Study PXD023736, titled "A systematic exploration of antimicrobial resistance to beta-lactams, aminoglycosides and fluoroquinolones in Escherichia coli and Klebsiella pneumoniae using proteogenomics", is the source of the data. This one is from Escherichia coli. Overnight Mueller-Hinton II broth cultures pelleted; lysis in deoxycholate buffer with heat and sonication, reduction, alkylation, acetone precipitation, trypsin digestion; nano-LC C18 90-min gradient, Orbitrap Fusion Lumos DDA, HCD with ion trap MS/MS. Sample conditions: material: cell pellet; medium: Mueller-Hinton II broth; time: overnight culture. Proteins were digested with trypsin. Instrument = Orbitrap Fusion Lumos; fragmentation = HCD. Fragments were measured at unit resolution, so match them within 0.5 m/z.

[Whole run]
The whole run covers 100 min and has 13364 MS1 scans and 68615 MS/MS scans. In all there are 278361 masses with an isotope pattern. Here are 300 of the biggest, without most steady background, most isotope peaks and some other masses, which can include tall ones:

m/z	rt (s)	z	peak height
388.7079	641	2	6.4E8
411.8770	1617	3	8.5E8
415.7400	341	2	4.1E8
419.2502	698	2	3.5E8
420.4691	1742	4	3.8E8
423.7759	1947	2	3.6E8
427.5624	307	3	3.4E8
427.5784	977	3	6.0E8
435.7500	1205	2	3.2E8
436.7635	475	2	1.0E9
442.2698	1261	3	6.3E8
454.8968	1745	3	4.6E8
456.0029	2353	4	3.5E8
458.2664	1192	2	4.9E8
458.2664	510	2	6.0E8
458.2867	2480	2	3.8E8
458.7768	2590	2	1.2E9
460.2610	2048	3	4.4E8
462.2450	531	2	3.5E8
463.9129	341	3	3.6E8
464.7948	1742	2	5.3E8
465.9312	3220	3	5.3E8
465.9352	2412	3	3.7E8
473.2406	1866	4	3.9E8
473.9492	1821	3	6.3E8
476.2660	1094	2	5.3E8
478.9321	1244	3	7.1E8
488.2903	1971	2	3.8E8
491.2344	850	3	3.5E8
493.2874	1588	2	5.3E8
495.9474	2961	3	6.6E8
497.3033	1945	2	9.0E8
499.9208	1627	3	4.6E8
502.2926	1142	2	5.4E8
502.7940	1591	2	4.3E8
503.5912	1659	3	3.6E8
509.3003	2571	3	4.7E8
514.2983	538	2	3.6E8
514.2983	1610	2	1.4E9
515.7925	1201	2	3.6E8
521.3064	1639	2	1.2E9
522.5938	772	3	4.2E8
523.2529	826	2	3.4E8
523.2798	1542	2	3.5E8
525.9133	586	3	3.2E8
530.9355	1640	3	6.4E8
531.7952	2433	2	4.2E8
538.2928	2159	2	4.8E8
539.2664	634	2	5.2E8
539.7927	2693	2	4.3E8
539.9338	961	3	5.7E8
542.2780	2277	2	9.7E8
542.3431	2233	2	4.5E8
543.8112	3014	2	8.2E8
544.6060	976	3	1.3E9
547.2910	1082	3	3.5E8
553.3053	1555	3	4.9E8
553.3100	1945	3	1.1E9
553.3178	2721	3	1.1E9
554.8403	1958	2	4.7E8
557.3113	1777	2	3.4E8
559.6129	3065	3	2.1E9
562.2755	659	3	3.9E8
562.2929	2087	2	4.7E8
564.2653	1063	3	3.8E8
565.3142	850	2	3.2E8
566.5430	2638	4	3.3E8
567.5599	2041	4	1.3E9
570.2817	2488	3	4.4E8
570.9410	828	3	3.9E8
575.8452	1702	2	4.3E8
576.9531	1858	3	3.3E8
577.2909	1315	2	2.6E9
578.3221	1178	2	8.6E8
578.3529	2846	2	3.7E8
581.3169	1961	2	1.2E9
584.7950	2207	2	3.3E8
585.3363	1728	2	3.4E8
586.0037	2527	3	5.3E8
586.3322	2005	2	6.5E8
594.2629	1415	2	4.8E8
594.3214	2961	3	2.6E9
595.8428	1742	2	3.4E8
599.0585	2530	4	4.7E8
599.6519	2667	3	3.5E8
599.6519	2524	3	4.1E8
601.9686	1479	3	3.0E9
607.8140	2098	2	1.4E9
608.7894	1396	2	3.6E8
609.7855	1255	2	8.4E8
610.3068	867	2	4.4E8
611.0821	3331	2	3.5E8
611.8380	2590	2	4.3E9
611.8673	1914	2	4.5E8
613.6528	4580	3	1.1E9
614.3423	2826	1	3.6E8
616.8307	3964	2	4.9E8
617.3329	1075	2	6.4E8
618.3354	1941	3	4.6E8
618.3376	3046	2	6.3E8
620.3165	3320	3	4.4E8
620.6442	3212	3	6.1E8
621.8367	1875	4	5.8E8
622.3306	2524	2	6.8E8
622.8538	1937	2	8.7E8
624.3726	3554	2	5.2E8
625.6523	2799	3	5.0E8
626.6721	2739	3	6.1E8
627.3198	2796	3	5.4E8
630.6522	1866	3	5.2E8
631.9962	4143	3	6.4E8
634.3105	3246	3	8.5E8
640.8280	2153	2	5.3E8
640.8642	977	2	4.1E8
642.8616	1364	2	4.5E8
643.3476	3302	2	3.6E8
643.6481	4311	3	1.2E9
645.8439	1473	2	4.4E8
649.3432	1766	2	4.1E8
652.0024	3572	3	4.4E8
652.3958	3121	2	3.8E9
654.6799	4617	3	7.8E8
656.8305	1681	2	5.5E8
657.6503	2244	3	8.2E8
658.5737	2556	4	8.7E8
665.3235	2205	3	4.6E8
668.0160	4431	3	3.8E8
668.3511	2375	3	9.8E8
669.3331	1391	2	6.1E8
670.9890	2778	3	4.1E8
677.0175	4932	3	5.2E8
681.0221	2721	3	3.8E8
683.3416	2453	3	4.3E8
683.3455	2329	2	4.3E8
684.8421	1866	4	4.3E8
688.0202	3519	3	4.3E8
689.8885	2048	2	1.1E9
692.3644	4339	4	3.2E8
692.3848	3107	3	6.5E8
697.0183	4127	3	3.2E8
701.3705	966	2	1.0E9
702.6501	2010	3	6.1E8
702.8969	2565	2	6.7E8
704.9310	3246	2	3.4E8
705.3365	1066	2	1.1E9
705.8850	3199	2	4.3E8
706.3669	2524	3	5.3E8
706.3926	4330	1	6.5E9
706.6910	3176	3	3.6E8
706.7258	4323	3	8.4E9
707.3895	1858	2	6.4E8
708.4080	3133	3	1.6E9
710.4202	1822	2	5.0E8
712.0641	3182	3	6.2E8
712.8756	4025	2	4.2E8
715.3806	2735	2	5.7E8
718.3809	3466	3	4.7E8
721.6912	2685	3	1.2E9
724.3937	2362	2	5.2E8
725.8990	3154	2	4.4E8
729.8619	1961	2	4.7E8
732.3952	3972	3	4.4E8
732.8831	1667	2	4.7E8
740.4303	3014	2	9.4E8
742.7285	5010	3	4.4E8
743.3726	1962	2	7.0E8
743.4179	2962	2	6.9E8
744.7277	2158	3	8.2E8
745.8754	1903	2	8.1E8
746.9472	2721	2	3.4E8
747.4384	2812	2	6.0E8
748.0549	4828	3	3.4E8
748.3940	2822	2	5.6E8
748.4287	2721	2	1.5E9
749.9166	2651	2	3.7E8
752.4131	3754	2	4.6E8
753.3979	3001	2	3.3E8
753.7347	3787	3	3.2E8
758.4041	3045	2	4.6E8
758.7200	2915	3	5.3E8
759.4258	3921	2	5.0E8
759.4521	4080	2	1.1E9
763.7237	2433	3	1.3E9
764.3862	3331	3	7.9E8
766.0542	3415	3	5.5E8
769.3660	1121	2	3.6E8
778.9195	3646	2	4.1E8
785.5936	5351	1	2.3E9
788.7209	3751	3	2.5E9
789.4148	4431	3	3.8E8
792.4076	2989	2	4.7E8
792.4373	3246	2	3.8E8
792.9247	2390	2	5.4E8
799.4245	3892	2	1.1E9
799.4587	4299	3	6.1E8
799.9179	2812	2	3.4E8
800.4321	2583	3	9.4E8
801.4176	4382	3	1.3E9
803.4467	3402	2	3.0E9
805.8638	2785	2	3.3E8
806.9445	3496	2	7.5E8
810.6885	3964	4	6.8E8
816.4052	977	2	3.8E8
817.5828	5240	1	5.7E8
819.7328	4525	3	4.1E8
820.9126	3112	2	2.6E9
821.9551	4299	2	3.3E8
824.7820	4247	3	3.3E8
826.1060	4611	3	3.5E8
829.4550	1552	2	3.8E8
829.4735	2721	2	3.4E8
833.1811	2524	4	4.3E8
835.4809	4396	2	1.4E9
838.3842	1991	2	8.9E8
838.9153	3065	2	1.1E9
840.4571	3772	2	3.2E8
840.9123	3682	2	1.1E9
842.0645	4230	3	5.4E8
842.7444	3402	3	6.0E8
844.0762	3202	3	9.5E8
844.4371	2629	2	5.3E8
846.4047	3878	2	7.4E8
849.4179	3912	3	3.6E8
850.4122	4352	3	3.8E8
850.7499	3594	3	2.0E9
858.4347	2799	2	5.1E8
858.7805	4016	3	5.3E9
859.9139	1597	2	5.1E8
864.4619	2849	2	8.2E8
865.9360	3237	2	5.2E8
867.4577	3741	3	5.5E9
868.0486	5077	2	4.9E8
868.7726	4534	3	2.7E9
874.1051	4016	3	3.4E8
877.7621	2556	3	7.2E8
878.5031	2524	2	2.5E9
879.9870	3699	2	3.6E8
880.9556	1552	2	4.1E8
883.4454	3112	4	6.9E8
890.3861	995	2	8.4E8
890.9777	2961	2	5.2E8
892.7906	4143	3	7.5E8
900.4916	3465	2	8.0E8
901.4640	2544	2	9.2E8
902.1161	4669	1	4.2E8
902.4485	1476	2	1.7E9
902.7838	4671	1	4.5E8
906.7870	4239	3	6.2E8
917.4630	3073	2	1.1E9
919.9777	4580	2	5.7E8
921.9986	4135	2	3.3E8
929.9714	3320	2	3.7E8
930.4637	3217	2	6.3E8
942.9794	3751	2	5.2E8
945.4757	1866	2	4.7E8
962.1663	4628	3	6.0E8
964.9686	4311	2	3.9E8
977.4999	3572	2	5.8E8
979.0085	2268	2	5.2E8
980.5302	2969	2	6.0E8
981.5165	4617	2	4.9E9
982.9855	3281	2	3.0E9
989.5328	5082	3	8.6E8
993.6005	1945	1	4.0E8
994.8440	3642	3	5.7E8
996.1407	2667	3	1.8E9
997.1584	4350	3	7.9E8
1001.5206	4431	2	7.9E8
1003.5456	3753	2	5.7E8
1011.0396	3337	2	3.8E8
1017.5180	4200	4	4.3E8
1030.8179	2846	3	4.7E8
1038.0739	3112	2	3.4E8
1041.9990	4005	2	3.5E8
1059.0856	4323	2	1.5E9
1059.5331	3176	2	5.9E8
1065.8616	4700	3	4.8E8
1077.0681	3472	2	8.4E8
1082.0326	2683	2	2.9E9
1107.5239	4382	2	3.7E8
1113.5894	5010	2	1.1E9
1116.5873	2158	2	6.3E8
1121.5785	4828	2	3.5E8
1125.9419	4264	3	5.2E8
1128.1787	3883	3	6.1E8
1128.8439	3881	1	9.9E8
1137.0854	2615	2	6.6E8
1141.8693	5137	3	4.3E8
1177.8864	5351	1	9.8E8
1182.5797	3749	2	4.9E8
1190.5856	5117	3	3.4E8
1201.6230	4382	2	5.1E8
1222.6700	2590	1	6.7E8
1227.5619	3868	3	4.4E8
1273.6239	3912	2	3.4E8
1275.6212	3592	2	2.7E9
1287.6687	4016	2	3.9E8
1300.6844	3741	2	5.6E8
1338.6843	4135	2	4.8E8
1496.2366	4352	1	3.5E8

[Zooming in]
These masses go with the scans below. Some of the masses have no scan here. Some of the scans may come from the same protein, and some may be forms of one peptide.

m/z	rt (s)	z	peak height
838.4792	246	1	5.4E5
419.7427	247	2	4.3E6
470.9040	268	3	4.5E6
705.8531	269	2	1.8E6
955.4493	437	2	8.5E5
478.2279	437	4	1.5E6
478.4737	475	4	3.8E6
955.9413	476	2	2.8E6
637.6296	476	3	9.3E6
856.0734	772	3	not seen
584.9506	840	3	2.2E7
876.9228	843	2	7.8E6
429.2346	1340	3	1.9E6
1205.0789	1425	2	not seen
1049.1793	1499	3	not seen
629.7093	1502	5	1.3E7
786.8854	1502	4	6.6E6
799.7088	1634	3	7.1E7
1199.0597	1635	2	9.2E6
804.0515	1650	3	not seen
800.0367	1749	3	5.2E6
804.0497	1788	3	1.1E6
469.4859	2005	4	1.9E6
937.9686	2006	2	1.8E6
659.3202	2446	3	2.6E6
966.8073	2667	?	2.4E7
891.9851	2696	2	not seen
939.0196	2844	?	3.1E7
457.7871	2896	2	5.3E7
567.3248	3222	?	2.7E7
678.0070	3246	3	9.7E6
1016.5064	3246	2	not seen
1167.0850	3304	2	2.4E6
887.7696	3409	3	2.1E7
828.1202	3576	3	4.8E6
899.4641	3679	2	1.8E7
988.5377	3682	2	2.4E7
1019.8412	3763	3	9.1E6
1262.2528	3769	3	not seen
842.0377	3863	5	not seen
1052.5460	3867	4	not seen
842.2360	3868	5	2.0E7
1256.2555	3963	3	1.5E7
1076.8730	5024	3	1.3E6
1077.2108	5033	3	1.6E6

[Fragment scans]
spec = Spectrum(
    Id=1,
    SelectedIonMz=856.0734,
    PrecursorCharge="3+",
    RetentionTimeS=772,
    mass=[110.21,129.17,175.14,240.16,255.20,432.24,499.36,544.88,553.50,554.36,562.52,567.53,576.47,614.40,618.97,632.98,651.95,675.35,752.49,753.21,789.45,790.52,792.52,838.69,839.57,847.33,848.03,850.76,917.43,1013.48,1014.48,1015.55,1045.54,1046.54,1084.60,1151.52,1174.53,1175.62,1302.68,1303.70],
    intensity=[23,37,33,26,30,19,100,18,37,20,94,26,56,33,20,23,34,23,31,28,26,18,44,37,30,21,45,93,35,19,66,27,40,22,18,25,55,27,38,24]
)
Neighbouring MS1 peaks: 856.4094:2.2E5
Fragment matches:
y1 +R: 175.14
y3 +QE: 432.24
y5 +GW: 675.35
y6 +N: 789.45
y7 +Q: 917.43
y8 +Q: 1045.54
y9 +E: 1174.53
y10 +K: 1302.68
y10²⁺: 651.95
b8: 1014.48
b9 +H: 1151.52
b9²⁺: 576.47
b10²⁺ +L: 632.98
b12-H2O²⁺: 752.49
imm H: 110.21
b8 isotope: 1015.55
y8 isotope: 1046.54
y9 isotope: 1175.62
y10 isotope: 1303.70
Proposed peptides:
1. EELERENNHLKEQQNGWQER (almost certain)

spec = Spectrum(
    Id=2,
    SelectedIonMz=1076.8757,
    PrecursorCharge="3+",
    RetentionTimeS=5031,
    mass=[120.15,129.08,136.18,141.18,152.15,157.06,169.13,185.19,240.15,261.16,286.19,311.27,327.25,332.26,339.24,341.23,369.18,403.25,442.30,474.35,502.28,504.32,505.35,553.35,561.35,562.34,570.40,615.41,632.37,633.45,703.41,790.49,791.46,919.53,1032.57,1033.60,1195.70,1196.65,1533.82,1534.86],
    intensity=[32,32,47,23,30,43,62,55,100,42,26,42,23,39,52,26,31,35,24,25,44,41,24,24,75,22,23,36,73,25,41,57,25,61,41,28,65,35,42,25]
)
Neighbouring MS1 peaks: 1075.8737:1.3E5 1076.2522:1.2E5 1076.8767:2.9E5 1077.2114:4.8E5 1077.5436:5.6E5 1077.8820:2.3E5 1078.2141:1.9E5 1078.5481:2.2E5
Fragment matches:
y3 +GGK: 261.16
y4 +A: 332.26
y5 +A: 403.25
y6 +T: 504.32
y7 +G: 561.35
y8 +A: 632.37
y9 +A: 703.41
y10 +S: 790.49
y11 +E: 919.53
y12 +I: 1032.57
y13 +Y: 1195.70
y17: 1533.82
b2 +AL: 185.19
b3 +T: 286.19
b5 +TD: 502.28
y1-H2O: 129.08
a2: 157.06
a5: 474.35
imm F: 120.15
imm Y: 136.18
y7 isotope: 562.34
y8 isotope: 633.45
y10 isotope: 791.46
y12 isotope: 1033.60
y13 isotope: 1196.65
y17 isotope: 1534.86
Proposed peptides:
1. ALTTDSMSSVFSGLVGAAPAAVYIESAAGTAAGGK (highly likely)

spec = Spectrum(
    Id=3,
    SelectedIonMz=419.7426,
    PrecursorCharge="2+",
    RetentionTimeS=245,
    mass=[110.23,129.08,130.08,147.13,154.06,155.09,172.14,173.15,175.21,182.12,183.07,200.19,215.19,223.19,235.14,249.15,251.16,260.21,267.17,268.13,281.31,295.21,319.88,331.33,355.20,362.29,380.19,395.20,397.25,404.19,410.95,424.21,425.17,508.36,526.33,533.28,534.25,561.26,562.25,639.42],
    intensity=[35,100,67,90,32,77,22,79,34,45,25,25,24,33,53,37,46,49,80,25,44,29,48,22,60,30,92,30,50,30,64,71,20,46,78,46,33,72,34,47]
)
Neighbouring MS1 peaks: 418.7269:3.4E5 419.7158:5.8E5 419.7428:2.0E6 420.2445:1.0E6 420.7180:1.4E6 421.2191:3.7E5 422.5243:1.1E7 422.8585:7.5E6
Fragment matches:
y1 +K: 147.13
y2 +I: 260.21
y3 +H: 397.25
y4 +E: 526.33
y5 +I: 639.42
b2 +QA: 200.19
y1-H2O: 129.08
b2-H2O: 182.12
b3-H2O: 295.21
a2: 172.14
p-H2O²⁺: 410.95
imm H: 110.23
Proposed peptides:
1. QAIEHIK (almost certain)

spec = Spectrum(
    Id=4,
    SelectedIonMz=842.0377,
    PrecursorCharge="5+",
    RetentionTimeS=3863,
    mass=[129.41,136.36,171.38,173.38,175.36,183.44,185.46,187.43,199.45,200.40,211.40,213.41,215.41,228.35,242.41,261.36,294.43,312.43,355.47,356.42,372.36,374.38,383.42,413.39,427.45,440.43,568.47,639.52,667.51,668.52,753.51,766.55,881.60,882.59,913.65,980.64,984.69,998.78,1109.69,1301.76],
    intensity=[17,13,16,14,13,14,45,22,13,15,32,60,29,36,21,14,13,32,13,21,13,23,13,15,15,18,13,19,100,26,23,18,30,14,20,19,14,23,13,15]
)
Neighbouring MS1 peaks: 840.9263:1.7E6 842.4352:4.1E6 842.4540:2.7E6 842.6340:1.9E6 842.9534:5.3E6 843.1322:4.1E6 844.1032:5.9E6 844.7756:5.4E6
Fragment matches:
y1 +R: 175.36
y3 +HQ: 440.43
y4 +Q: 568.47
y5 +A: 639.52
y6 +N: 753.51
y7 +Q: 881.60
y8 +V: 980.64
y9 +E: 1109.69
b2 +VQ: 228.35
b3 +Q: 356.42
b4 +A: 427.45
a2: 200.40
y7 isotope: 882.59
Proposed peptides:
1. VQQAIDTITLLQMEIEELKEKNNSLSQEVQNAQHQR (highly likely)

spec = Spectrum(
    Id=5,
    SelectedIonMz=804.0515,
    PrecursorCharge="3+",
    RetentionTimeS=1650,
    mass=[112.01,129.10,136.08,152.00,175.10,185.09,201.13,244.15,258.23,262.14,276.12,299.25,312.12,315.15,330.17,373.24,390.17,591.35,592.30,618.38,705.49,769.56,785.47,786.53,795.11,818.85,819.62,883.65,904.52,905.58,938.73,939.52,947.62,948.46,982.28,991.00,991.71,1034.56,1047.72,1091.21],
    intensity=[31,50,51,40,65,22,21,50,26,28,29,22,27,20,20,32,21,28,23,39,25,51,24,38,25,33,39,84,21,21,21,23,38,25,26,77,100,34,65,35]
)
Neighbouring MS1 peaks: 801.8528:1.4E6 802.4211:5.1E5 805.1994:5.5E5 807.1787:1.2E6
Fragment matches:
y1 +R: 175.10
y11²⁺: 705.49
y12²⁺ +Q: 769.56
y13²⁺ +V: 818.85
y14²⁺ +E: 883.65
y15²⁺ +Q: 947.62
y16²⁺ +S: 991.00
y17²⁺ +L: 1047.72
y18²⁺ +S: 1091.21
y15-H2O²⁺: 938.73
Proposed peptides:
1. NN(deam)SLSQEVQNAQHQREELER (less likely)
2. N(deam)NSLSQEVQNAQHQREELER (less likely)
Too few site-determining ions to place the modification firmly.

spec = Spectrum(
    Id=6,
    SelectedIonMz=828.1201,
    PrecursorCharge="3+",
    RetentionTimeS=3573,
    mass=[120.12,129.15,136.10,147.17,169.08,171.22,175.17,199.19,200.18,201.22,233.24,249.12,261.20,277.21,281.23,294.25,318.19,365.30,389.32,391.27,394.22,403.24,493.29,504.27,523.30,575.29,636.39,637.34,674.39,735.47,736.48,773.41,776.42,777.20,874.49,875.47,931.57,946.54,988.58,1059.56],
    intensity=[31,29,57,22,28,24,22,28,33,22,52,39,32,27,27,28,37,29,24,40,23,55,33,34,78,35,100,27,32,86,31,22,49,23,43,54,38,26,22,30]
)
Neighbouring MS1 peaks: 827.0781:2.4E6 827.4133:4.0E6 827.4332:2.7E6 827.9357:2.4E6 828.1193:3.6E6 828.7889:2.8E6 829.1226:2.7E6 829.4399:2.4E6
Fragment matches:
y1 +K: 147.17
y4 +HYG: 504.27
y8: 875.47
y9 +A: 946.54
y10 +L: 1059.56
y15²⁺: 776.42
y17²⁺ +PV: 874.49
b2 +(ac)-TH: 281.23
b3 +L: 394.22
b4 +E: 523.30
b5 +L: 636.39
b6 +V: 735.47
b8 +PV: 931.57
y1-H2O: 129.15
imm Y: 136.10
b5 isotope: 637.34
b6 isotope: 736.48
Proposed peptides:
1. (ac)-THLELVPVPPVAQLAGVSQHYGK (almost certain)

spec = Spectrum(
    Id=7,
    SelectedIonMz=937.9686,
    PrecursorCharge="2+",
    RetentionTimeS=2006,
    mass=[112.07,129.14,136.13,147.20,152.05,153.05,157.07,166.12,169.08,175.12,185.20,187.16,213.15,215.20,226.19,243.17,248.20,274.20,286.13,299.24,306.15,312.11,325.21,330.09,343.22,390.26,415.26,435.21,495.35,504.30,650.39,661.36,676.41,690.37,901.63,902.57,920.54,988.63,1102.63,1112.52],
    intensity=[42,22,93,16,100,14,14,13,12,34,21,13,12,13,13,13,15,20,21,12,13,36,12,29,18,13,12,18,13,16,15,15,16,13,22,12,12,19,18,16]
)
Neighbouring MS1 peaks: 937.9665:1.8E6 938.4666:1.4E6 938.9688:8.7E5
Fragment matches:
y1 +K: 147.20
y2 +T: 248.20
y5 +FHE: 661.36
y9: 1112.52
b2 +AL: 185.20
b4 +GT: 343.22
b7 +IGH: 650.39
y1-H2O: 129.14
b4-H2O: 325.21
b6-H2O: 495.35
a2: 157.07
Proposed peptides:
1. ALGTIGHIGC(cam)FSFHETK (highly likely)

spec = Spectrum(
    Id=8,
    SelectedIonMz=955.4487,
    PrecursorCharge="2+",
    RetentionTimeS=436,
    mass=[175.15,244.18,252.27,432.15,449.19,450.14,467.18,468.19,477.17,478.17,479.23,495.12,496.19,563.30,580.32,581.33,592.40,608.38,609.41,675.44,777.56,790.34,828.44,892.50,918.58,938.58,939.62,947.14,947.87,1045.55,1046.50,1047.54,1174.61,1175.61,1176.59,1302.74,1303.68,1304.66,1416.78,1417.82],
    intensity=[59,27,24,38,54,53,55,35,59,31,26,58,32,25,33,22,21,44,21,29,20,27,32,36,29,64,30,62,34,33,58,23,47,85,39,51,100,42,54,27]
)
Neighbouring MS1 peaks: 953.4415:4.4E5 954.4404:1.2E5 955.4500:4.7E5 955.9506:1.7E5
Compared with scan 1, this peptide measures about 656.32 Da lighter. The peaks in common include scan 1's y1, y3, y5, y8, y9 and y10. Moved by the same mass: that scan's b9 to 495.12 (b4 here).
Fragment matches:
y1 +R: 175.15
y3 +QE: 432.15
y5 +GW: 675.44
y8 +QQN: 1045.55
y9 +E: 1174.61
y10 +K: 1302.74
b2 +EN: 244.18
b4 +NH: 495.12
b5 +L: 608.38
b4-H2O: 477.17
a5: 580.32
b5 isotope: 609.41
Proposed peptides:
1. ENNHLKEQQNGWQER (almost certain)

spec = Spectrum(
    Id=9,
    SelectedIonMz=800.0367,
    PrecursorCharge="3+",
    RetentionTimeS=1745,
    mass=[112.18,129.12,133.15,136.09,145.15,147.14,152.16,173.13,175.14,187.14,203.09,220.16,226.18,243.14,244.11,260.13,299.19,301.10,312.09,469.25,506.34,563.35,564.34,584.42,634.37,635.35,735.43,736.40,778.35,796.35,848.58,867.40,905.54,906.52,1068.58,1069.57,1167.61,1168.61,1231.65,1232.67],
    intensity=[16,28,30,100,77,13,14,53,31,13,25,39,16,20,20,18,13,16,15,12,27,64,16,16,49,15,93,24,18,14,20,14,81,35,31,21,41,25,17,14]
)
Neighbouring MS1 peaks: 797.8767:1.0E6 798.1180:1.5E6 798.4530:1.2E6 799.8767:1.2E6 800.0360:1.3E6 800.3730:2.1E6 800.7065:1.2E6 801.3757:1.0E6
Fragment matches:
y1 +R: 175.14
y4 +PAY: 506.34
y5 +G: 563.35
y6 +A: 634.37
y7 +T: 735.43
y8 +I: 848.58
y9 +G: 905.54
y10 +Y: 1068.58
y11 +Y: 1231.65
b2 +TA: 173.13
b3 +S: 260.13
b8: 796.35
b11 +KN(deam)Q: 1167.61
b11²⁺: 584.42
b3-NH3: 243.14
b8-H2O: 778.35
a2: 145.15
imm Y: 136.09
y5 isotope: 564.34
y6 isotope: 635.35
y7 isotope: 736.40
y9 isotope: 906.52
y10 isotope: 1069.57
b11 isotope: 1168.61
y11 isotope: 1232.67
Proposed peptides:
1. TASSGDYNKN(deam)QYYGITAGPAYR (less likely)
2. TASSGDYN(deam)KNQYYGITAGPAYR (less likely)
3. TASSGDYNKNQ(deam)YYGITAGPAYR (less likely)
Too few site-determining ions to place the modification firmly.

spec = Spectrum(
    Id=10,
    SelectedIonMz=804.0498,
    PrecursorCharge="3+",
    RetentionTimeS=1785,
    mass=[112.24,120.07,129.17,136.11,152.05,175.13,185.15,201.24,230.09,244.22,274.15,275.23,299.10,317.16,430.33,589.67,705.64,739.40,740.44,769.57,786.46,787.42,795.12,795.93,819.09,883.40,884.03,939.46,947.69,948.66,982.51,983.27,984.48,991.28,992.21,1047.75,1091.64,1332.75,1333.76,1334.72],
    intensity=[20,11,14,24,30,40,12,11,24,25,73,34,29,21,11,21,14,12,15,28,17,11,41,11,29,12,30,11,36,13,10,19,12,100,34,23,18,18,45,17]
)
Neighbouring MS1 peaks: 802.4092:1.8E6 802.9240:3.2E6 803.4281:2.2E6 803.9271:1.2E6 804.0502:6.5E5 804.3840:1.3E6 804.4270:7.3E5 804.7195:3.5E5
Fragment matches:
y1 +R: 175.13
y11²⁺: 705.64
y12²⁺ +Q: 769.57
y13²⁺ +V: 819.09
y14²⁺ +E: 883.40
y14³⁺: 589.67
y15²⁺ +Q: 947.69
y16²⁺ +S: 991.28
y17²⁺ +L: 1047.75
b2 +NN(deam): 230.09
b3 +S: 317.16
b4 +L: 430.33
b3-H2O: 299.10
Proposed peptides:
1. NN(deam)SLSQEVQNAQHQREELER (about even)
2. N(deam)NSLSQEVQNAQHQREELER (less likely)
Too few site-determining ions to place the modification firmly.

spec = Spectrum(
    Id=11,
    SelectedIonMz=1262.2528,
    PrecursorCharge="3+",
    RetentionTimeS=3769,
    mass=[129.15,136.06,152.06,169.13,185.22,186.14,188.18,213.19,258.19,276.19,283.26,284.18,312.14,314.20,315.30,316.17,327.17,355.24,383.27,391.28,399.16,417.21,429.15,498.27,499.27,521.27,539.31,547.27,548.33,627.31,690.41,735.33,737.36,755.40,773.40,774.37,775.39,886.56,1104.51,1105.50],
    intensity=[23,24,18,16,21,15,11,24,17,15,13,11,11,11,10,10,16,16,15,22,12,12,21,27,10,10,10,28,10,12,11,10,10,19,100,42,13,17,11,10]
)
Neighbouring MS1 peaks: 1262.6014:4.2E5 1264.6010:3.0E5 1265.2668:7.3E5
Fragment matches:
y2 +EK: 276.19
y3 +D: 391.28
y5 +GV: 547.27
y7 +PE: 773.40
y8 +L: 886.56
y1-H2O: 129.15
y2-H2O: 258.19
y7-H2O: 755.40
b2-NH3: 169.13
b4-NH3: 355.24
y10 or b21²⁺: 1104.51
y5 isotope: 548.33
y7 isotope: 774.37
Proposed peptides:
1. GQEGM(ox)TFSTQPAGTPDTDWLADKDIAFLPEGVDEK at M+2 (about even)

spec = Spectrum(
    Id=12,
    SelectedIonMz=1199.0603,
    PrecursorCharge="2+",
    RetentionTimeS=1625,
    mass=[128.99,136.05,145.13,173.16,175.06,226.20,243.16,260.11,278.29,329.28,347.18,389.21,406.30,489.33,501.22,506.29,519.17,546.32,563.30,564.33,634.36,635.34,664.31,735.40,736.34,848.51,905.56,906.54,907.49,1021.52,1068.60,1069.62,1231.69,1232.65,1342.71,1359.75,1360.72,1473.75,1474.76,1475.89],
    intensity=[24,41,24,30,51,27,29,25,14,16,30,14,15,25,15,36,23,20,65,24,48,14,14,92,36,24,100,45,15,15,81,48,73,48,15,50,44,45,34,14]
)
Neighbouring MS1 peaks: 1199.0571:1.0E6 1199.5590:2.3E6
Fragment matches:
y1 +R: 175.06
y4 +PAY: 506.29
y5 +G: 563.30
y6 +A: 634.36
y7 +T: 735.40
y8 +I: 848.51
y9 +G: 905.56
y10 +Y: 1068.60
y11 +Y: 1231.69
y12 +Q: 1359.75
y13 +N: 1473.75
b2 +TA: 173.16
b3 +S: 260.11
b4 +S: 347.18
b6 +GD: 519.17
y4-NH3: 489.33
y5-NH3: 546.32
y12-NH3: 1342.71
b3-NH3: 243.16
b4-H2O: 329.28
b6-H2O: 501.22
b7-H2O: 664.31
b10-NH3: 1021.52
a2: 145.13
imm Y: 136.05
y5 isotope: 564.33
y6 isotope: 635.34
y7 isotope: 736.34
y9 isotope: 906.54
y10 isotope: 1069.62
y11 isotope: 1232.65
y12 isotope: 1360.72
y13 isotope: 1474.76
Proposed peptides:
1. TASSGDYNKNQYYGITAGPAYR (almost certain)

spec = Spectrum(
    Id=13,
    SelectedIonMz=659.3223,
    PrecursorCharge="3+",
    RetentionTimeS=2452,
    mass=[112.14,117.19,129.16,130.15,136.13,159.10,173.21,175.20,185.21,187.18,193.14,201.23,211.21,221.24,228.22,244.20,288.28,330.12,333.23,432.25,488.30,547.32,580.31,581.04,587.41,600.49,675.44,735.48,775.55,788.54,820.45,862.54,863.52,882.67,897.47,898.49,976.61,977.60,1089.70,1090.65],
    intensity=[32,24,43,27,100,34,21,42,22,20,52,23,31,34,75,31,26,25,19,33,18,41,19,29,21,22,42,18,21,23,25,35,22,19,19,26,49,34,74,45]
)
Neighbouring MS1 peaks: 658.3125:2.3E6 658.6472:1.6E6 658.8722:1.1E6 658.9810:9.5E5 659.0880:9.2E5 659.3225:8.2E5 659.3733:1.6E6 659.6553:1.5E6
Fragment matches:
y1 +R: 175.20
y3 +AS: 333.23
y4 +V: 432.25
y5 +D: 547.32
y6 +Q: 675.44
y7 +L: 788.54
b2 +GY: 221.24
y2-H2O: 244.20
b8-H2O: 897.47
b8-NH3: 898.49
a2: 193.14
imm Y: 136.13
imm W: 159.10
Proposed peptides:
1. GYVQAMHQSWLQDVASR (highly likely)

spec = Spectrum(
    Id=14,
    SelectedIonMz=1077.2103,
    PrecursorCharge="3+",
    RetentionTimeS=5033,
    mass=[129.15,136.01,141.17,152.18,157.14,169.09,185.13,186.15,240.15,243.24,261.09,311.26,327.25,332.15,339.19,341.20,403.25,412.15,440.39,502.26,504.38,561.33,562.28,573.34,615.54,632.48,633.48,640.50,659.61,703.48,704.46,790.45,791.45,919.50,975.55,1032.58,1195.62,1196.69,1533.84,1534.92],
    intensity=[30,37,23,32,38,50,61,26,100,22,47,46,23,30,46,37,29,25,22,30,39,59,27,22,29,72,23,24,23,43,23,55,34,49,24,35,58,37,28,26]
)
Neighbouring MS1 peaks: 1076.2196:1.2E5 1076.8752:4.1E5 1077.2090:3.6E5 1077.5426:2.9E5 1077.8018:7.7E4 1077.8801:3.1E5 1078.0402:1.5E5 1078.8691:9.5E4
Fragment matches:
y3 +GGK: 261.09
y4 +A: 332.15
y5 +A: 403.25
y6 +T: 504.38
y7 +G: 561.33
y8 +A: 632.48
y9 +A: 703.48
y10 +S: 790.45
y11 +E: 919.50
y12 +I: 1032.58
y13 +Y: 1195.62
y17: 1533.84
b2 +AL: 185.13
b5 +TTD: 502.26
y1-H2O: 129.15
y3-H2O: 243.24
b10-H2O: 975.55
a2: 157.14
imm Y: 136.01
y7 isotope: 562.28
y8 isotope: 633.48
y9 isotope: 704.46
y10 isotope: 791.45
y13 isotope: 1196.69
y17 isotope: 1534.92
Proposed peptides:
1. ALTTDSMSSVFSGLVGAAPAAVYIESAAGTAAGGK at M+1 (highly likely)

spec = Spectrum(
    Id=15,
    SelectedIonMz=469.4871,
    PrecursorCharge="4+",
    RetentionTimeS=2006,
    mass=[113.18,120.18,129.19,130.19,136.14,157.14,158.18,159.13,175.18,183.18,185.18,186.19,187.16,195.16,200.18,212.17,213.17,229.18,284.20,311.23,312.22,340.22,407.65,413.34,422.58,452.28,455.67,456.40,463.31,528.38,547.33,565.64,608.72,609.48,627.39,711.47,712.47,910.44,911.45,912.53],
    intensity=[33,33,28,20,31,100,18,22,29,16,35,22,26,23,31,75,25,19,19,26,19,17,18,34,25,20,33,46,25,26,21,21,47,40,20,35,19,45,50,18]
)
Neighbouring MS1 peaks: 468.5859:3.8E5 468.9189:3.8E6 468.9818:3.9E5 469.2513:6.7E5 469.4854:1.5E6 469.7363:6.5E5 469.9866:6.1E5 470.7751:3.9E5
Fragment matches:
y8²⁺: 528.38
b2 +AL: 185.18
b5 +GTI: 456.40
y1-H2O: 129.19
a2: 157.14
imm F: 120.18
Proposed peptides:
1. ALGTIGHIGC(cam)FSFHETK (about even)

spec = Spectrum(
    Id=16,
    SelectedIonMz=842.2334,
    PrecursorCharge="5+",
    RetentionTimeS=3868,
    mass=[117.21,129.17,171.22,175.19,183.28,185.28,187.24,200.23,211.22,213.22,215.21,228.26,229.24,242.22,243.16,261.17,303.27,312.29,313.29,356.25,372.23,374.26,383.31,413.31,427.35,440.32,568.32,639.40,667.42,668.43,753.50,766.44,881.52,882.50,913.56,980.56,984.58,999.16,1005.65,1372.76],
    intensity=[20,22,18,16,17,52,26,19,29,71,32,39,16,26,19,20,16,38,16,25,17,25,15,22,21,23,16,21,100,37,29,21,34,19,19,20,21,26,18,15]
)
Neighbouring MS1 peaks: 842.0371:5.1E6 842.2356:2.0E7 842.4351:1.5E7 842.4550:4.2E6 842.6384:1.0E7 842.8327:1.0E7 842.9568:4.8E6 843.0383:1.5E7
Fragment matches:
y1 +R: 175.19
y2 +Q: 303.27
y3 +H: 440.32
y4 +Q: 568.32
y5 +A: 639.40
y6 +N: 753.50
y7 +Q: 881.52
y8 +V: 980.56
y17²⁺: 1005.65
b2 +VQ: 228.26
b3 +Q: 356.25
b4 +A: 427.35
b2-NH3: 211.22
a2: 200.23
y7 isotope: 882.50
Proposed peptides:
1. VQQAIDTITLLQMEIEELKEKNNSLSQEVQNAQHQR at M+1 (less likely)
2. VQQAIDTITLLQMEIEELKEKN(deam)NSLSQEVQNAQHQR (less likely)
3. VQQAIDTITLLQMEIEELKEKNN(deam)SLSQEVQNAQHQR (less likely)
4. VQQAIDTITLLQ(deam)MEIEELKEKNNSLSQEVQNAQHQR (less likely)

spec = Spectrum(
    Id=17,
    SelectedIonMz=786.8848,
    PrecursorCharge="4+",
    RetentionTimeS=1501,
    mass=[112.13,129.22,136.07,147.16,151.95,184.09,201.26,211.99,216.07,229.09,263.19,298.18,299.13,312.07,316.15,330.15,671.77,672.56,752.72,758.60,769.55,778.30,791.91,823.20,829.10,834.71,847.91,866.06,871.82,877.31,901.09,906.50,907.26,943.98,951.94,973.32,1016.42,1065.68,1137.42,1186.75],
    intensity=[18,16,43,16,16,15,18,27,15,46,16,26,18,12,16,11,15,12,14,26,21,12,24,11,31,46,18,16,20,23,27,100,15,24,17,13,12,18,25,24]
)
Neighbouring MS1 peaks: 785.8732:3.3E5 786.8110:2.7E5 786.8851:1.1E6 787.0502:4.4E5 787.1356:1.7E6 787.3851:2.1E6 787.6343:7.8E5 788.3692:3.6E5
Fragment matches:
y1 +K: 147.16
y13²⁺: 847.91
y16²⁺ +AQH: 1016.42
y18²⁺ +QN: 1137.42
y18³⁺: 758.60
y19²⁺ +V: 1186.75
y20³⁺ +E: 834.71
y21³⁺ +Q: 877.31
y22³⁺ +S: 906.50
y23³⁺ +L: 943.98
b2 +NN: 229.09
b3 +S: 316.15
y1-H2O: 129.22
b2-NH3: 211.99
b3-H2O: 298.18
a2: 201.26
Proposed peptides:
1. NNSLSQEVQNAQHQREELERENNHLK (highly likely)

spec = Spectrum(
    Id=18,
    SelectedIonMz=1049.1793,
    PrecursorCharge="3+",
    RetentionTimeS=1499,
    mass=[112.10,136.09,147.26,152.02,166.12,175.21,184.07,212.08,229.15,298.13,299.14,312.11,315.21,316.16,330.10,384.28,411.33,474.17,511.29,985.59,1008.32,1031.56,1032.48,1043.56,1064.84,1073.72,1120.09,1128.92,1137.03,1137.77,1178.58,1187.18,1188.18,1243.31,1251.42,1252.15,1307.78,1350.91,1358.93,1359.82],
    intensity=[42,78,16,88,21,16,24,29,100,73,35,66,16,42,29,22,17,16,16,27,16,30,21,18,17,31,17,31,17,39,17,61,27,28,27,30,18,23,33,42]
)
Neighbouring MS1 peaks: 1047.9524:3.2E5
Fragment matches:
y1 +K: 147.26
y4 +NHL: 511.29
y17²⁺: 1073.72
y18²⁺ +Q: 1137.77
y19²⁺ +V: 1187.18
y22²⁺ +SQE: 1358.93
b2 +NN: 229.15
b3 +S: 316.16
b2-NH3: 212.08
b3-H2O: 298.13
b4-H2O: 411.33
y17-H2O²⁺ or y17-NH3²⁺: 1064.84
y20²⁺ or b21-H2O²⁺: 1251.42
p-H2O³⁺: 1043.56
Proposed peptides:
1. NNSLSQEVQNAQHQREELEREN(deam)NHLK (less likely)
2. NNSLSQEVQNAQHQREELERENNHLK at M+1 (less likely)
3. NNSLSQEVQNAQHQR(cit)EELERENNHLK (less likely)
4. NNSLSQEVQN(deam)AQHQREELERENNHLK (less likely)

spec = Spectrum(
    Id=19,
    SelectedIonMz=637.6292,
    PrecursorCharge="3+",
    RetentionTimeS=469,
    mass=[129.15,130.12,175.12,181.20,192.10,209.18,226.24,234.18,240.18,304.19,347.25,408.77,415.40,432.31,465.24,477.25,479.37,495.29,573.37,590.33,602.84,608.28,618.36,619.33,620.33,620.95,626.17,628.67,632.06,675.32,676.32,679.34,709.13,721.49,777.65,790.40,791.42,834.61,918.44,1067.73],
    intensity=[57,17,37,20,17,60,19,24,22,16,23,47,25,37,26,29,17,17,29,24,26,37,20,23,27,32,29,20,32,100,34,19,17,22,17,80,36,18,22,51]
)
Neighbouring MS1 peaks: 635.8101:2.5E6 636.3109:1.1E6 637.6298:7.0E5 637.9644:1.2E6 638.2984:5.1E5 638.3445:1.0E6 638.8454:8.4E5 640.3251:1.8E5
Compared with scan 8, this peptide measures about 0.98 Da heavier. Recurring here: scan 8's b4, b5, y1, y3 and y5.
Fragment matches:
y1 +R: 175.12
y2 +E: 304.19
y3 +Q: 432.31
y4 +W: 618.36
y5 +G: 675.32
y6 +N(deam): 790.40
y7 +Q: 918.44
y11²⁺: 709.13
y12²⁺ +H: 777.65
y13²⁺ +N: 834.61
b4: 495.29
b5 +L: 608.28
b4-H2O: 477.25
b5-H2O: 590.33
y5 isotope: 676.32
y6 isotope: 791.42
Proposed peptides:
1. ENNHLKEQQN(deam)GWQER (highly likely)

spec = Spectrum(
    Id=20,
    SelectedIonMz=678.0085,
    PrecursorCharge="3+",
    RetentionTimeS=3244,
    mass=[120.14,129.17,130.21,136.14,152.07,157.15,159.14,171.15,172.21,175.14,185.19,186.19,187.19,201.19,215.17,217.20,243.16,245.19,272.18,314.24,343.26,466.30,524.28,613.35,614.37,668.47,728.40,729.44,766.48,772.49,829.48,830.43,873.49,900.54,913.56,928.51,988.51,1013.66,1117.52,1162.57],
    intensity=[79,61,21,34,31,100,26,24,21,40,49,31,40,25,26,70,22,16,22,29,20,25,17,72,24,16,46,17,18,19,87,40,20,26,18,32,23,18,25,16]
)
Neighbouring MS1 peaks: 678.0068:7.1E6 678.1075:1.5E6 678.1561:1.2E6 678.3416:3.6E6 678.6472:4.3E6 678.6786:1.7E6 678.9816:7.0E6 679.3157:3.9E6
Fragment matches:
y1 +R: 175.14
y2²⁺ +Q: 152.07
y3 +Y: 466.30
y4 +F: 613.35
y5 +D: 728.40
y6 +T: 829.48
y7 +V: 928.51
y9 +SF: 1162.57
b2 +AI: 185.19
b3 +E: 314.24
a2 or y1-H2O: 157.15
imm F: 120.14
imm Y: 136.14
y4 isotope: 614.37
y5 isotope: 729.44
y6 isotope: 830.43
Proposed peptides:
1. AIEEGKLESFVTDFYQR (almost certain)

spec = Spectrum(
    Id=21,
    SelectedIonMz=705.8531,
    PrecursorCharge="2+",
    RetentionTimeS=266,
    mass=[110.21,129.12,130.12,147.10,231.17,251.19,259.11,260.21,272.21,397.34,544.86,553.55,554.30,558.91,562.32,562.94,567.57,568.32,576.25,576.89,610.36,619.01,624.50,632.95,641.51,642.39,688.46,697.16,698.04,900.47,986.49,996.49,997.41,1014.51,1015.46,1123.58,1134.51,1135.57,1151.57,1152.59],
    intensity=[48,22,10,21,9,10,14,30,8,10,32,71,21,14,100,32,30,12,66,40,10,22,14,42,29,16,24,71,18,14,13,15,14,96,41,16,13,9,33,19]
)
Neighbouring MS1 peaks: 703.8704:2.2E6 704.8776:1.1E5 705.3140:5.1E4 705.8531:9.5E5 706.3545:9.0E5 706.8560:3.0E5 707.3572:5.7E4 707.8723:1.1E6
Compared with scan 1, this peptide measures about 1155.51 Da lighter. Shared peaks include scan 1's b8, b9, b9²⁺ and b10²⁺. Shifted by that mass: that scan's y10 to 147.10 (y1 here).
Fragment matches:
y1 +K: 147.10
y2 +L: 260.21
y3 +H: 397.34
y9: 1152.59
y9²⁺: 576.89
y10²⁺ +E: 641.51
b2 +EE: 259.11
b7: 900.47
b8 +N: 1014.51
b9 +H: 1151.57
b9²⁺: 576.25
b10²⁺ +L: 632.95
y1-H2O: 129.12
b8-H2O: 996.49
b9-NH3: 1134.51
a2: 231.17
a8: 986.49
p-H2O²⁺: 697.16
imm H: 110.21
b8 isotope: 1015.46
Proposed peptides:
1. EELERENNHLK (almost certain)

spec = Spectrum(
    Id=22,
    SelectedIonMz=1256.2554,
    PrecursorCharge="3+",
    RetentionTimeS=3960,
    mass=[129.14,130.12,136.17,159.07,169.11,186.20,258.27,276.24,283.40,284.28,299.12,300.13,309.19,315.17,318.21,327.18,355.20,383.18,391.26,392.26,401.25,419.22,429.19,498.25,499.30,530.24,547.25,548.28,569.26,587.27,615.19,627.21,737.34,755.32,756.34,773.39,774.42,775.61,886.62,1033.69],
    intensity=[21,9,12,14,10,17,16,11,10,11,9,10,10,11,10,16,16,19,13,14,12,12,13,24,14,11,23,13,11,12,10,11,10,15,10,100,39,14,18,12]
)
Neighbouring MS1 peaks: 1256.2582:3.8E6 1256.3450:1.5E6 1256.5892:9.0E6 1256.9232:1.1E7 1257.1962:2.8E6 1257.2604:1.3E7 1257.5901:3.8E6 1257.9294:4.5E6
Fragment matches:
y2 +EK: 276.24
y3 +D: 391.26
y5 +GV: 547.25
y7 +PE: 773.39
y8 +L: 886.62
y9 +F: 1033.69
b2 +GQ: 186.20
b3 +E: 315.17
y1-H2O: 129.14
y2-H2O: 258.27
y5-NH3: 530.24
b2-NH3: 169.11
b4-NH3: 355.20
b6-NH3: 587.27
imm W: 159.07
y7 isotope: 774.42
Proposed peptides:
1. GQEGMTFSTQPAGTPDTDWLADKDIAFLPEGVDEK (about even)

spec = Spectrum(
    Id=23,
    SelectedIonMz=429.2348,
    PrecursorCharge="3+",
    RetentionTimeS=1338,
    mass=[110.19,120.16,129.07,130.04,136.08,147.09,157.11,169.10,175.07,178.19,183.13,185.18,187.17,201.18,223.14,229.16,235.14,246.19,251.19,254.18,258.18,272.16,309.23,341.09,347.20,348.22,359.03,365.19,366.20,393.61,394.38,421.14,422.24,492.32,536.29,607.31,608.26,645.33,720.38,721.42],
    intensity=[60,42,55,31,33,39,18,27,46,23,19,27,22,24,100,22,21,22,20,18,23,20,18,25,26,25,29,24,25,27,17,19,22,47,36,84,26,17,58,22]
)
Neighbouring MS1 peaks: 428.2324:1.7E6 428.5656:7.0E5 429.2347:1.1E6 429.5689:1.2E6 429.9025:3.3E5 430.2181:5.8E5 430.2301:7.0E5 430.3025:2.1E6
Fragment matches:
y1 +K: 147.09
y2 +V: 246.19
b3 +NGH: 309.23
b4 +L: 422.24
y1-H2O: 129.07
y2-NH3: 229.16
imm H: 110.19
imm F: 120.16
Proposed peptides:
1. NGHLFVTDGVVK (highly likely)

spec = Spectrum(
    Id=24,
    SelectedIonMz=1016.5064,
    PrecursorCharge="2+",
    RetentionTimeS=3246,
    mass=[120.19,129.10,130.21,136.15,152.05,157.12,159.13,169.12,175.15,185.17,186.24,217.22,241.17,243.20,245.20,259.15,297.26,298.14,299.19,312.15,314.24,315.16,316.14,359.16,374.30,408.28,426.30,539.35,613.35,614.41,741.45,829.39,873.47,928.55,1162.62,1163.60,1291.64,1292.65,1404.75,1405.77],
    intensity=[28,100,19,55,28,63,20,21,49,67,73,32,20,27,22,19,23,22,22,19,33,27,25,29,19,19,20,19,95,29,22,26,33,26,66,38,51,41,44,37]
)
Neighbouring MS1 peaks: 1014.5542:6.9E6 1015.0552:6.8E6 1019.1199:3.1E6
Same neutral mass as scan 20, in a different charge state and at about the same time. Recurring here: that scan's b2, b3, y1, y4, y6, y7 and y9.
Fragment matches:
y1 +R: 175.15
y4 +FYQ: 613.35
y6 +TD: 829.39
y7 +V: 928.55
y9 +SF: 1162.62
y10 +E: 1291.64
y11 +L: 1404.75
b2 +AI: 185.17
b3 +E: 314.24
b7: 741.45
a2: 157.12
imm F: 120.19
imm Y: 136.15
y4 isotope: 614.41
y9 isotope: 1163.60
y10 isotope: 1292.65
y11 isotope: 1405.77
Proposed peptides:
1. AIEEGKLESFVTDFYQR (almost certain)

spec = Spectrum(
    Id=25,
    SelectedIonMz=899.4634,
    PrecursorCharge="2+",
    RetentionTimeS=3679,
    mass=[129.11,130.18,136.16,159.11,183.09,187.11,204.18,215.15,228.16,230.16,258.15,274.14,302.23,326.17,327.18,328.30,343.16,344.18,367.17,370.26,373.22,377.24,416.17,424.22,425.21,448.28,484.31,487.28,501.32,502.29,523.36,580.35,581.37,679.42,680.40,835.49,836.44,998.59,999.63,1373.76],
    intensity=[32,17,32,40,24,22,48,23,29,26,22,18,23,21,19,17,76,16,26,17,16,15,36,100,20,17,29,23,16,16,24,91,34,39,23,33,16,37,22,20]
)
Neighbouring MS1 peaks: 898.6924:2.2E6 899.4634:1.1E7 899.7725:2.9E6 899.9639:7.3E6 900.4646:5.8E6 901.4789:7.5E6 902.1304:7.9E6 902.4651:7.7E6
Fragment matches:
y2 +GK: 204.18
y3 +Y: 367.17
y4 +G: 424.22
y5 +V: 523.36
y6 +G: 580.35
y7 +V: 679.42
y9 +GV: 835.49
y10 +Y: 998.59
b2 +IN: 228.16
b3 +D: 343.16
y1-H2O: 129.11
y2-NH3: 187.11
b3-NH3: 326.17
a4: 501.32
imm Y: 136.16
imm W: 159.11
y4 isotope: 425.21
y6 isotope: 581.37
y7 isotope: 680.40
y9 isotope: 836.44
y10 isotope: 999.63
Proposed peptides:
1. INDWASIYGVVGVGYGK (almost certain)

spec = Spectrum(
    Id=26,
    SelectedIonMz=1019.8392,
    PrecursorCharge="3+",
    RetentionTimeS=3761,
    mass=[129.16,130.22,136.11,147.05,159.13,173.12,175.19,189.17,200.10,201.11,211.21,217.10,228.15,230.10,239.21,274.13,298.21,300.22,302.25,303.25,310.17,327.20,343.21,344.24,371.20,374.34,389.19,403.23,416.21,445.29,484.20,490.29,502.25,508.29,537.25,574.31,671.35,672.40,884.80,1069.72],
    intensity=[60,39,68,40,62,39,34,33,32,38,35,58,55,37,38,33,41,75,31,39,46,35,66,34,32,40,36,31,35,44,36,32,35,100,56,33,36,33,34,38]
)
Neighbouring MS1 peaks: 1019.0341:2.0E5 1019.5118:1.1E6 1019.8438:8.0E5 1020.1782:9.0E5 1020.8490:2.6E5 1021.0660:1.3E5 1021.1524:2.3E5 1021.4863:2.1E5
Fragment matches:
y1 +K: 147.05
y2 +Y: 310.17
y4 +PT: 508.29
y5 +Y: 671.35
b2 +IN: 228.15
b3 +D: 343.21
a2: 200.10
imm Y: 136.11
imm W: 159.13
Proposed peptides:
1. INDWASIYGVVGVGYGKFQTTEYPTYK at M+1 (about even)

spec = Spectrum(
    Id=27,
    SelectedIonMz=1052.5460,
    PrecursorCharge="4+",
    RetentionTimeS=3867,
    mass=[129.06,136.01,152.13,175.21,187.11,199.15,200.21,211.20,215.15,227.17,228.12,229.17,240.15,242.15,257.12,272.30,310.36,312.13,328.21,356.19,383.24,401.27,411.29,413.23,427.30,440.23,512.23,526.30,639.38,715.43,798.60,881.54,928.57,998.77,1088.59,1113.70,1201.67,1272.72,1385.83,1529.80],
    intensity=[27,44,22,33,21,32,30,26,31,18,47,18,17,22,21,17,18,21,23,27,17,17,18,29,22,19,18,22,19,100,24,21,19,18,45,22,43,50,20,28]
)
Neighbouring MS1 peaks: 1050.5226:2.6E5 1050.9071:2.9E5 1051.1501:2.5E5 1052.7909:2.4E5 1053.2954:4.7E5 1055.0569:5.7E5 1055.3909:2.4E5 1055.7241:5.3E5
Fragment matches:
y1 +R: 175.21
y2²⁺ +Q: 152.13
y3 +H: 440.23
y5 +AQ: 639.38
y7 +QN: 881.54
b2 +VQ: 228.12
b3 +Q: 356.19
b4 +A: 427.30
b2-NH3: 211.20
a3: 328.21
Proposed peptides:
1. VQQAIDTITLLQMEIEELKEKNNSLSQEVQNAQHQR at M+1 (more likely than not)

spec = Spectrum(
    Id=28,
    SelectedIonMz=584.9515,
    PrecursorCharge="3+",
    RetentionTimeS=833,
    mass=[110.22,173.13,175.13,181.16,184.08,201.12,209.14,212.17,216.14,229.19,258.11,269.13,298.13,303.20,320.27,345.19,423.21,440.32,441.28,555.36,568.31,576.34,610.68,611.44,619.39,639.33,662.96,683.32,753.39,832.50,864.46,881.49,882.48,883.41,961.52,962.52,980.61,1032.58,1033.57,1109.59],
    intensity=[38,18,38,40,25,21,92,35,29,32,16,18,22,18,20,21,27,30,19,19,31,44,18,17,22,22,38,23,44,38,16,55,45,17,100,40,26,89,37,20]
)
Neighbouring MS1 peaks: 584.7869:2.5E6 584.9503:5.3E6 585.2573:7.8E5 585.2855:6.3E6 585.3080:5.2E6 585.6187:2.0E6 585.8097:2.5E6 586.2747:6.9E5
Against scan 4, the neutral mass is about 2453.32 Da lighter. The peaks in common include scan 4's y1, y3, y4, y5, y6, y7, y8 and y9.
Fragment matches:
y1 +R: 175.13
y2 +Q: 303.20
y3 +H: 440.32
y4 +Q: 568.31
y5 +A: 639.33
y5²⁺: 320.27
y6 +N: 753.39
y7 +Q: 881.49
y8 +V: 980.61
y9 +E: 1109.59
y9²⁺: 555.36
y10²⁺ +Q: 619.39
y11²⁺ +S: 662.96
b2 +NN: 229.19
y3-NH3: 423.21
y7-NH3: 864.46
b3-H2O: 298.13
a2: 201.12
imm H: 110.22
Proposed peptides:
1. NNSLSQEVQNAQHQR (almost certain)

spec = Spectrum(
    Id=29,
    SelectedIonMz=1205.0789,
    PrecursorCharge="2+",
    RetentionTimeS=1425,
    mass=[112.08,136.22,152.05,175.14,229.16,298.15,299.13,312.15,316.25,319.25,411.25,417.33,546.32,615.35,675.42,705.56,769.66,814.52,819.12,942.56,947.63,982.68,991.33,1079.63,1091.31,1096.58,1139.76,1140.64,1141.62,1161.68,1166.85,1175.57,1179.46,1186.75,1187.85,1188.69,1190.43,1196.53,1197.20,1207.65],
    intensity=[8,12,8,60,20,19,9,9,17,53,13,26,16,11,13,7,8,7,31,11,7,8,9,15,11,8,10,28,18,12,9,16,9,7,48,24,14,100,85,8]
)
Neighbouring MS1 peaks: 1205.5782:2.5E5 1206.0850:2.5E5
Compared with scan 28, this peptide measures about 656.31 Da heavier. Recurring here: that scan's b2 and y1. Shifted by that mass, divided by the ion's charge: that scan's y10²⁺ to 947.63 (y15²⁺ here), y11²⁺ to 991.33 (y16²⁺ here).
Fragment matches:
y1 +R: 175.14
y3 +LE: 417.33
y4 +E: 546.32
y5 +E: 675.42
y11²⁺: 705.56
y12²⁺ +Q: 769.66
y13²⁺ +V: 819.12
y15²⁺ +QE: 947.63
y16²⁺ +S: 991.33
y18²⁺ +SL: 1091.31
b2 +NN: 229.16
b3 +S: 316.25
y6-NH3: 814.52
y7-NH3: 942.56
y8-NH3: 1079.63
y9-NH3: 1207.65
b3-H2O: 298.15
b4-H2O: 411.25
p-H2O²⁺: 1196.53
Proposed peptides:
1. NNSLSQEVQNAQHQREELER (almost certain)

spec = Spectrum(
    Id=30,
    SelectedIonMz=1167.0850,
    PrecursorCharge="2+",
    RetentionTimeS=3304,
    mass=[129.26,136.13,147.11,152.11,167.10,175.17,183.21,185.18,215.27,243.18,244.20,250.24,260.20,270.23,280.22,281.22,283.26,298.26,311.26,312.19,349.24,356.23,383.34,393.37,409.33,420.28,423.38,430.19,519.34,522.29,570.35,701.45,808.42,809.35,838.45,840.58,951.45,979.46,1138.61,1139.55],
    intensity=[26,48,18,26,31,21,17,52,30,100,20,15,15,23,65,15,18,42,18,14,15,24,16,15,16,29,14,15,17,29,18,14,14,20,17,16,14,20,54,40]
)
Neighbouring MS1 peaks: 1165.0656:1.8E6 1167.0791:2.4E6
Fragment matches:
y1 +K: 147.11
y2 +I: 260.20
y3 +Y: 423.38
y4 +F: 570.35
y5 +M: 701.45
y6 +H: 838.45
y14²⁺: 840.58
b2 +IE: 243.18
b3 +L: 356.23
b5-H2O: 522.29
a2: 215.27
imm Y: 136.13
Proposed peptides:
1. IELPSIPDGC(cam)VQNAHMFYIK at M+1 (highly likely)

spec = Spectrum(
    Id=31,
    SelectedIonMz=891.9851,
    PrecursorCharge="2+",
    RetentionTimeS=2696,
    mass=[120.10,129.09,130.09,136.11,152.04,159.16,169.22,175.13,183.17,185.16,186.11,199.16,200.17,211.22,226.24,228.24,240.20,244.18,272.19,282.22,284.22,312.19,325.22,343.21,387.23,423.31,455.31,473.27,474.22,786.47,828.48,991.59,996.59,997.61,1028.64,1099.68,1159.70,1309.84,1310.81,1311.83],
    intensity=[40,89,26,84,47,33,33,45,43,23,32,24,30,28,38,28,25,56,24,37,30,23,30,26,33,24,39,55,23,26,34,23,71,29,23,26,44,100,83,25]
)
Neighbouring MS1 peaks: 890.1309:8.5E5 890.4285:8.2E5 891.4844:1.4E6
Fragment matches:
y1 +R: 175.13
y2 +P: 272.19
y3 +A: 343.21
y8: 828.48
y10 +AE: 1028.64
y11 +A: 1099.68
y13 +PL: 1309.84
b2 +SA: 159.16
b5 +DKA: 473.27
y3-H2O: 325.22
b5-H2O: 455.31
b5 isotope: 474.22
y13 isotope: 1310.81
Proposed peptides:
1. SADKAPLAAEAMGIIAPR at M+1 (highly likely)

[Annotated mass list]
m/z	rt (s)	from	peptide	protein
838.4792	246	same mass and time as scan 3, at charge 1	QAIEHIK	tabA
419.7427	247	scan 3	QAIEHIK	tabA
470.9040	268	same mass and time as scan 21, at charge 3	EELERENNHLK	zapB
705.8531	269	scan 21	EELERENNHLK	zapB
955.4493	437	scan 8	ENNHLKEQQNGWQER	zapB
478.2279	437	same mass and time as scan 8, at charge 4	ENNHLKEQQNGWQER	zapB
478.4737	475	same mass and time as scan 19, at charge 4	ENNHLKEQQN(deam)GWQER	zapB
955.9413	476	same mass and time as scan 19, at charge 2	ENNHLKEQQN(deam)GWQER	zapB
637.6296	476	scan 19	ENNHLKEQQN(deam)GWQER	zapB
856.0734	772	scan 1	EELERENNHLKEQQNGWQER	zapB
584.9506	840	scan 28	NNSLSQEVQNAQHQR	zapB
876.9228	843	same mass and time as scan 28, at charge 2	NNSLSQEVQNAQHQR	zapB
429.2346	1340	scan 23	NGHLFVTDGVVK	tgt
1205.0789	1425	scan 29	NNSLSQEVQNAQHQREELER	zapB
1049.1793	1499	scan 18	NNSLSQEVQNAQHQREELEREN(deam)NHLK (only a guess)	zapB, if the peptide is right
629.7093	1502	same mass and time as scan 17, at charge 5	NNSLSQEVQNAQHQREELERENNHLK	zapB
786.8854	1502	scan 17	NNSLSQEVQNAQHQREELERENNHLK	zapB
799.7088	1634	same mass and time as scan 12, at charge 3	TASSGDYNKNQYYGITAGPAYR	ompX
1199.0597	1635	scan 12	TASSGDYNKNQYYGITAGPAYR	ompX
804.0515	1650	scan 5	NN(deam)SLSQEVQNAQHQREELER (only a guess)	zapB, if the peptide is right
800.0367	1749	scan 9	TASSGDYNKN(deam)QYYGITAGPAYR (site uncertain)	ompX
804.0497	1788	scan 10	NN(deam)SLSQEVQNAQHQREELER (site uncertain)	zapB
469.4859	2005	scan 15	ALGTIGHIGC(cam)FSFHETK (uncertain)	wecE, if the peptide is right
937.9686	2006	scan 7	ALGTIGHIGC(cam)FSFHETK	wecE
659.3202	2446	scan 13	GYVQAMHQSWLQDVASR	rbbA
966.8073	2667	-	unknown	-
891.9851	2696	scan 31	SADKAPLAAEAMGIIAPR at M+1	accA
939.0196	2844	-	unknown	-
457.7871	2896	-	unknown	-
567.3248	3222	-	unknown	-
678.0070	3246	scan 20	AIEEGKLESFVTDFYQR	tgt
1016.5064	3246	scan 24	AIEEGKLESFVTDFYQR	tgt
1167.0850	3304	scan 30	IELPSIPDGC(cam)VQNAHMFYIK at M+1	wecE
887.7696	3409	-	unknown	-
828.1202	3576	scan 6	(ac)-THLELVPVPPVAQLAGVSQHYGK	rbbA
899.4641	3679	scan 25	INDWASIYGVVGVGYGK	ompX
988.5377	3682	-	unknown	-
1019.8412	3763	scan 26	INDWASIYGVVGVGYGKFQTTEYPTYK at M+1 (uncertain)	ompX, if the peptide is right
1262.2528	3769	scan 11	GQEGM(ox)TFSTQPAGTPDTDWLADKDIAFLPEGVDEK at M+2 (uncertain)	a variant or close relative of tabA, if the peptide is right
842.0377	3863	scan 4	VQQAIDTITLLQMEIEELKEKNNSLSQEVQNAQHQR	zapB
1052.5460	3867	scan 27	VQQAIDTITLLQMEIEELKEKNNSLSQEVQNAQHQR at M+1 (uncertain)	zapB, if the peptide is right
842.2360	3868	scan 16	VQQAIDTITLLQMEIEELKEKNNSLSQEVQNAQHQR at M+1 (only a guess)	zapB, if the peptide is right
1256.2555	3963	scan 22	GQEGMTFSTQPAGTPDTDWLADKDIAFLPEGVDEK (uncertain)	a variant or close relative of tabA, if the peptide is right
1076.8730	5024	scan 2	ALTTDSMSSVFSGLVGAAPAAVYIESAAGTAAGGK	ghxP
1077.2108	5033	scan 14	ALTTDSMSSVFSGLVGAAPAAVYIESAAGTAAGGK at M+1	ghxP

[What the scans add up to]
- Scans 1, 4, 8, 10, 17, 19, 21, 28 and 29: 7 peptides of Cell division protein ZapB (zapB, P0AF38). These scans cover residues 15-70 of its 81 residues. Scans 5, 16, 18 and 27 may belong here too.
- Scans 6 and 13: 2 peptides of Ribosome-associated ATPase: ATP-binding protein/ATP-binding membrane protein (rbbA, Q8X5S2). These scans cover residues 2-24 and 672-688 of its 911 residues.
- Scans 7 and 30: 2 peptides of dTDP-4-amino-4,6-dideoxygalactose transaminase (wecE, P27833). These scans cover residues 165-181 and 277-296 of its 376 residues. Scan 15 may belong here too.
- Scans 9, 12 and 25: 2 peptides of Outer membrane protein X (ompX, P0A919). These scans cover residues 74-112 of its 171 residues. Scan 26 may belong here too.
- Scans 20, 23 and 24: 2 peptides of Queuine tRNA-ribosyltransferase (tgt, P0A849). These scans cover residues 274-285 and 348-364 of its 375 residues.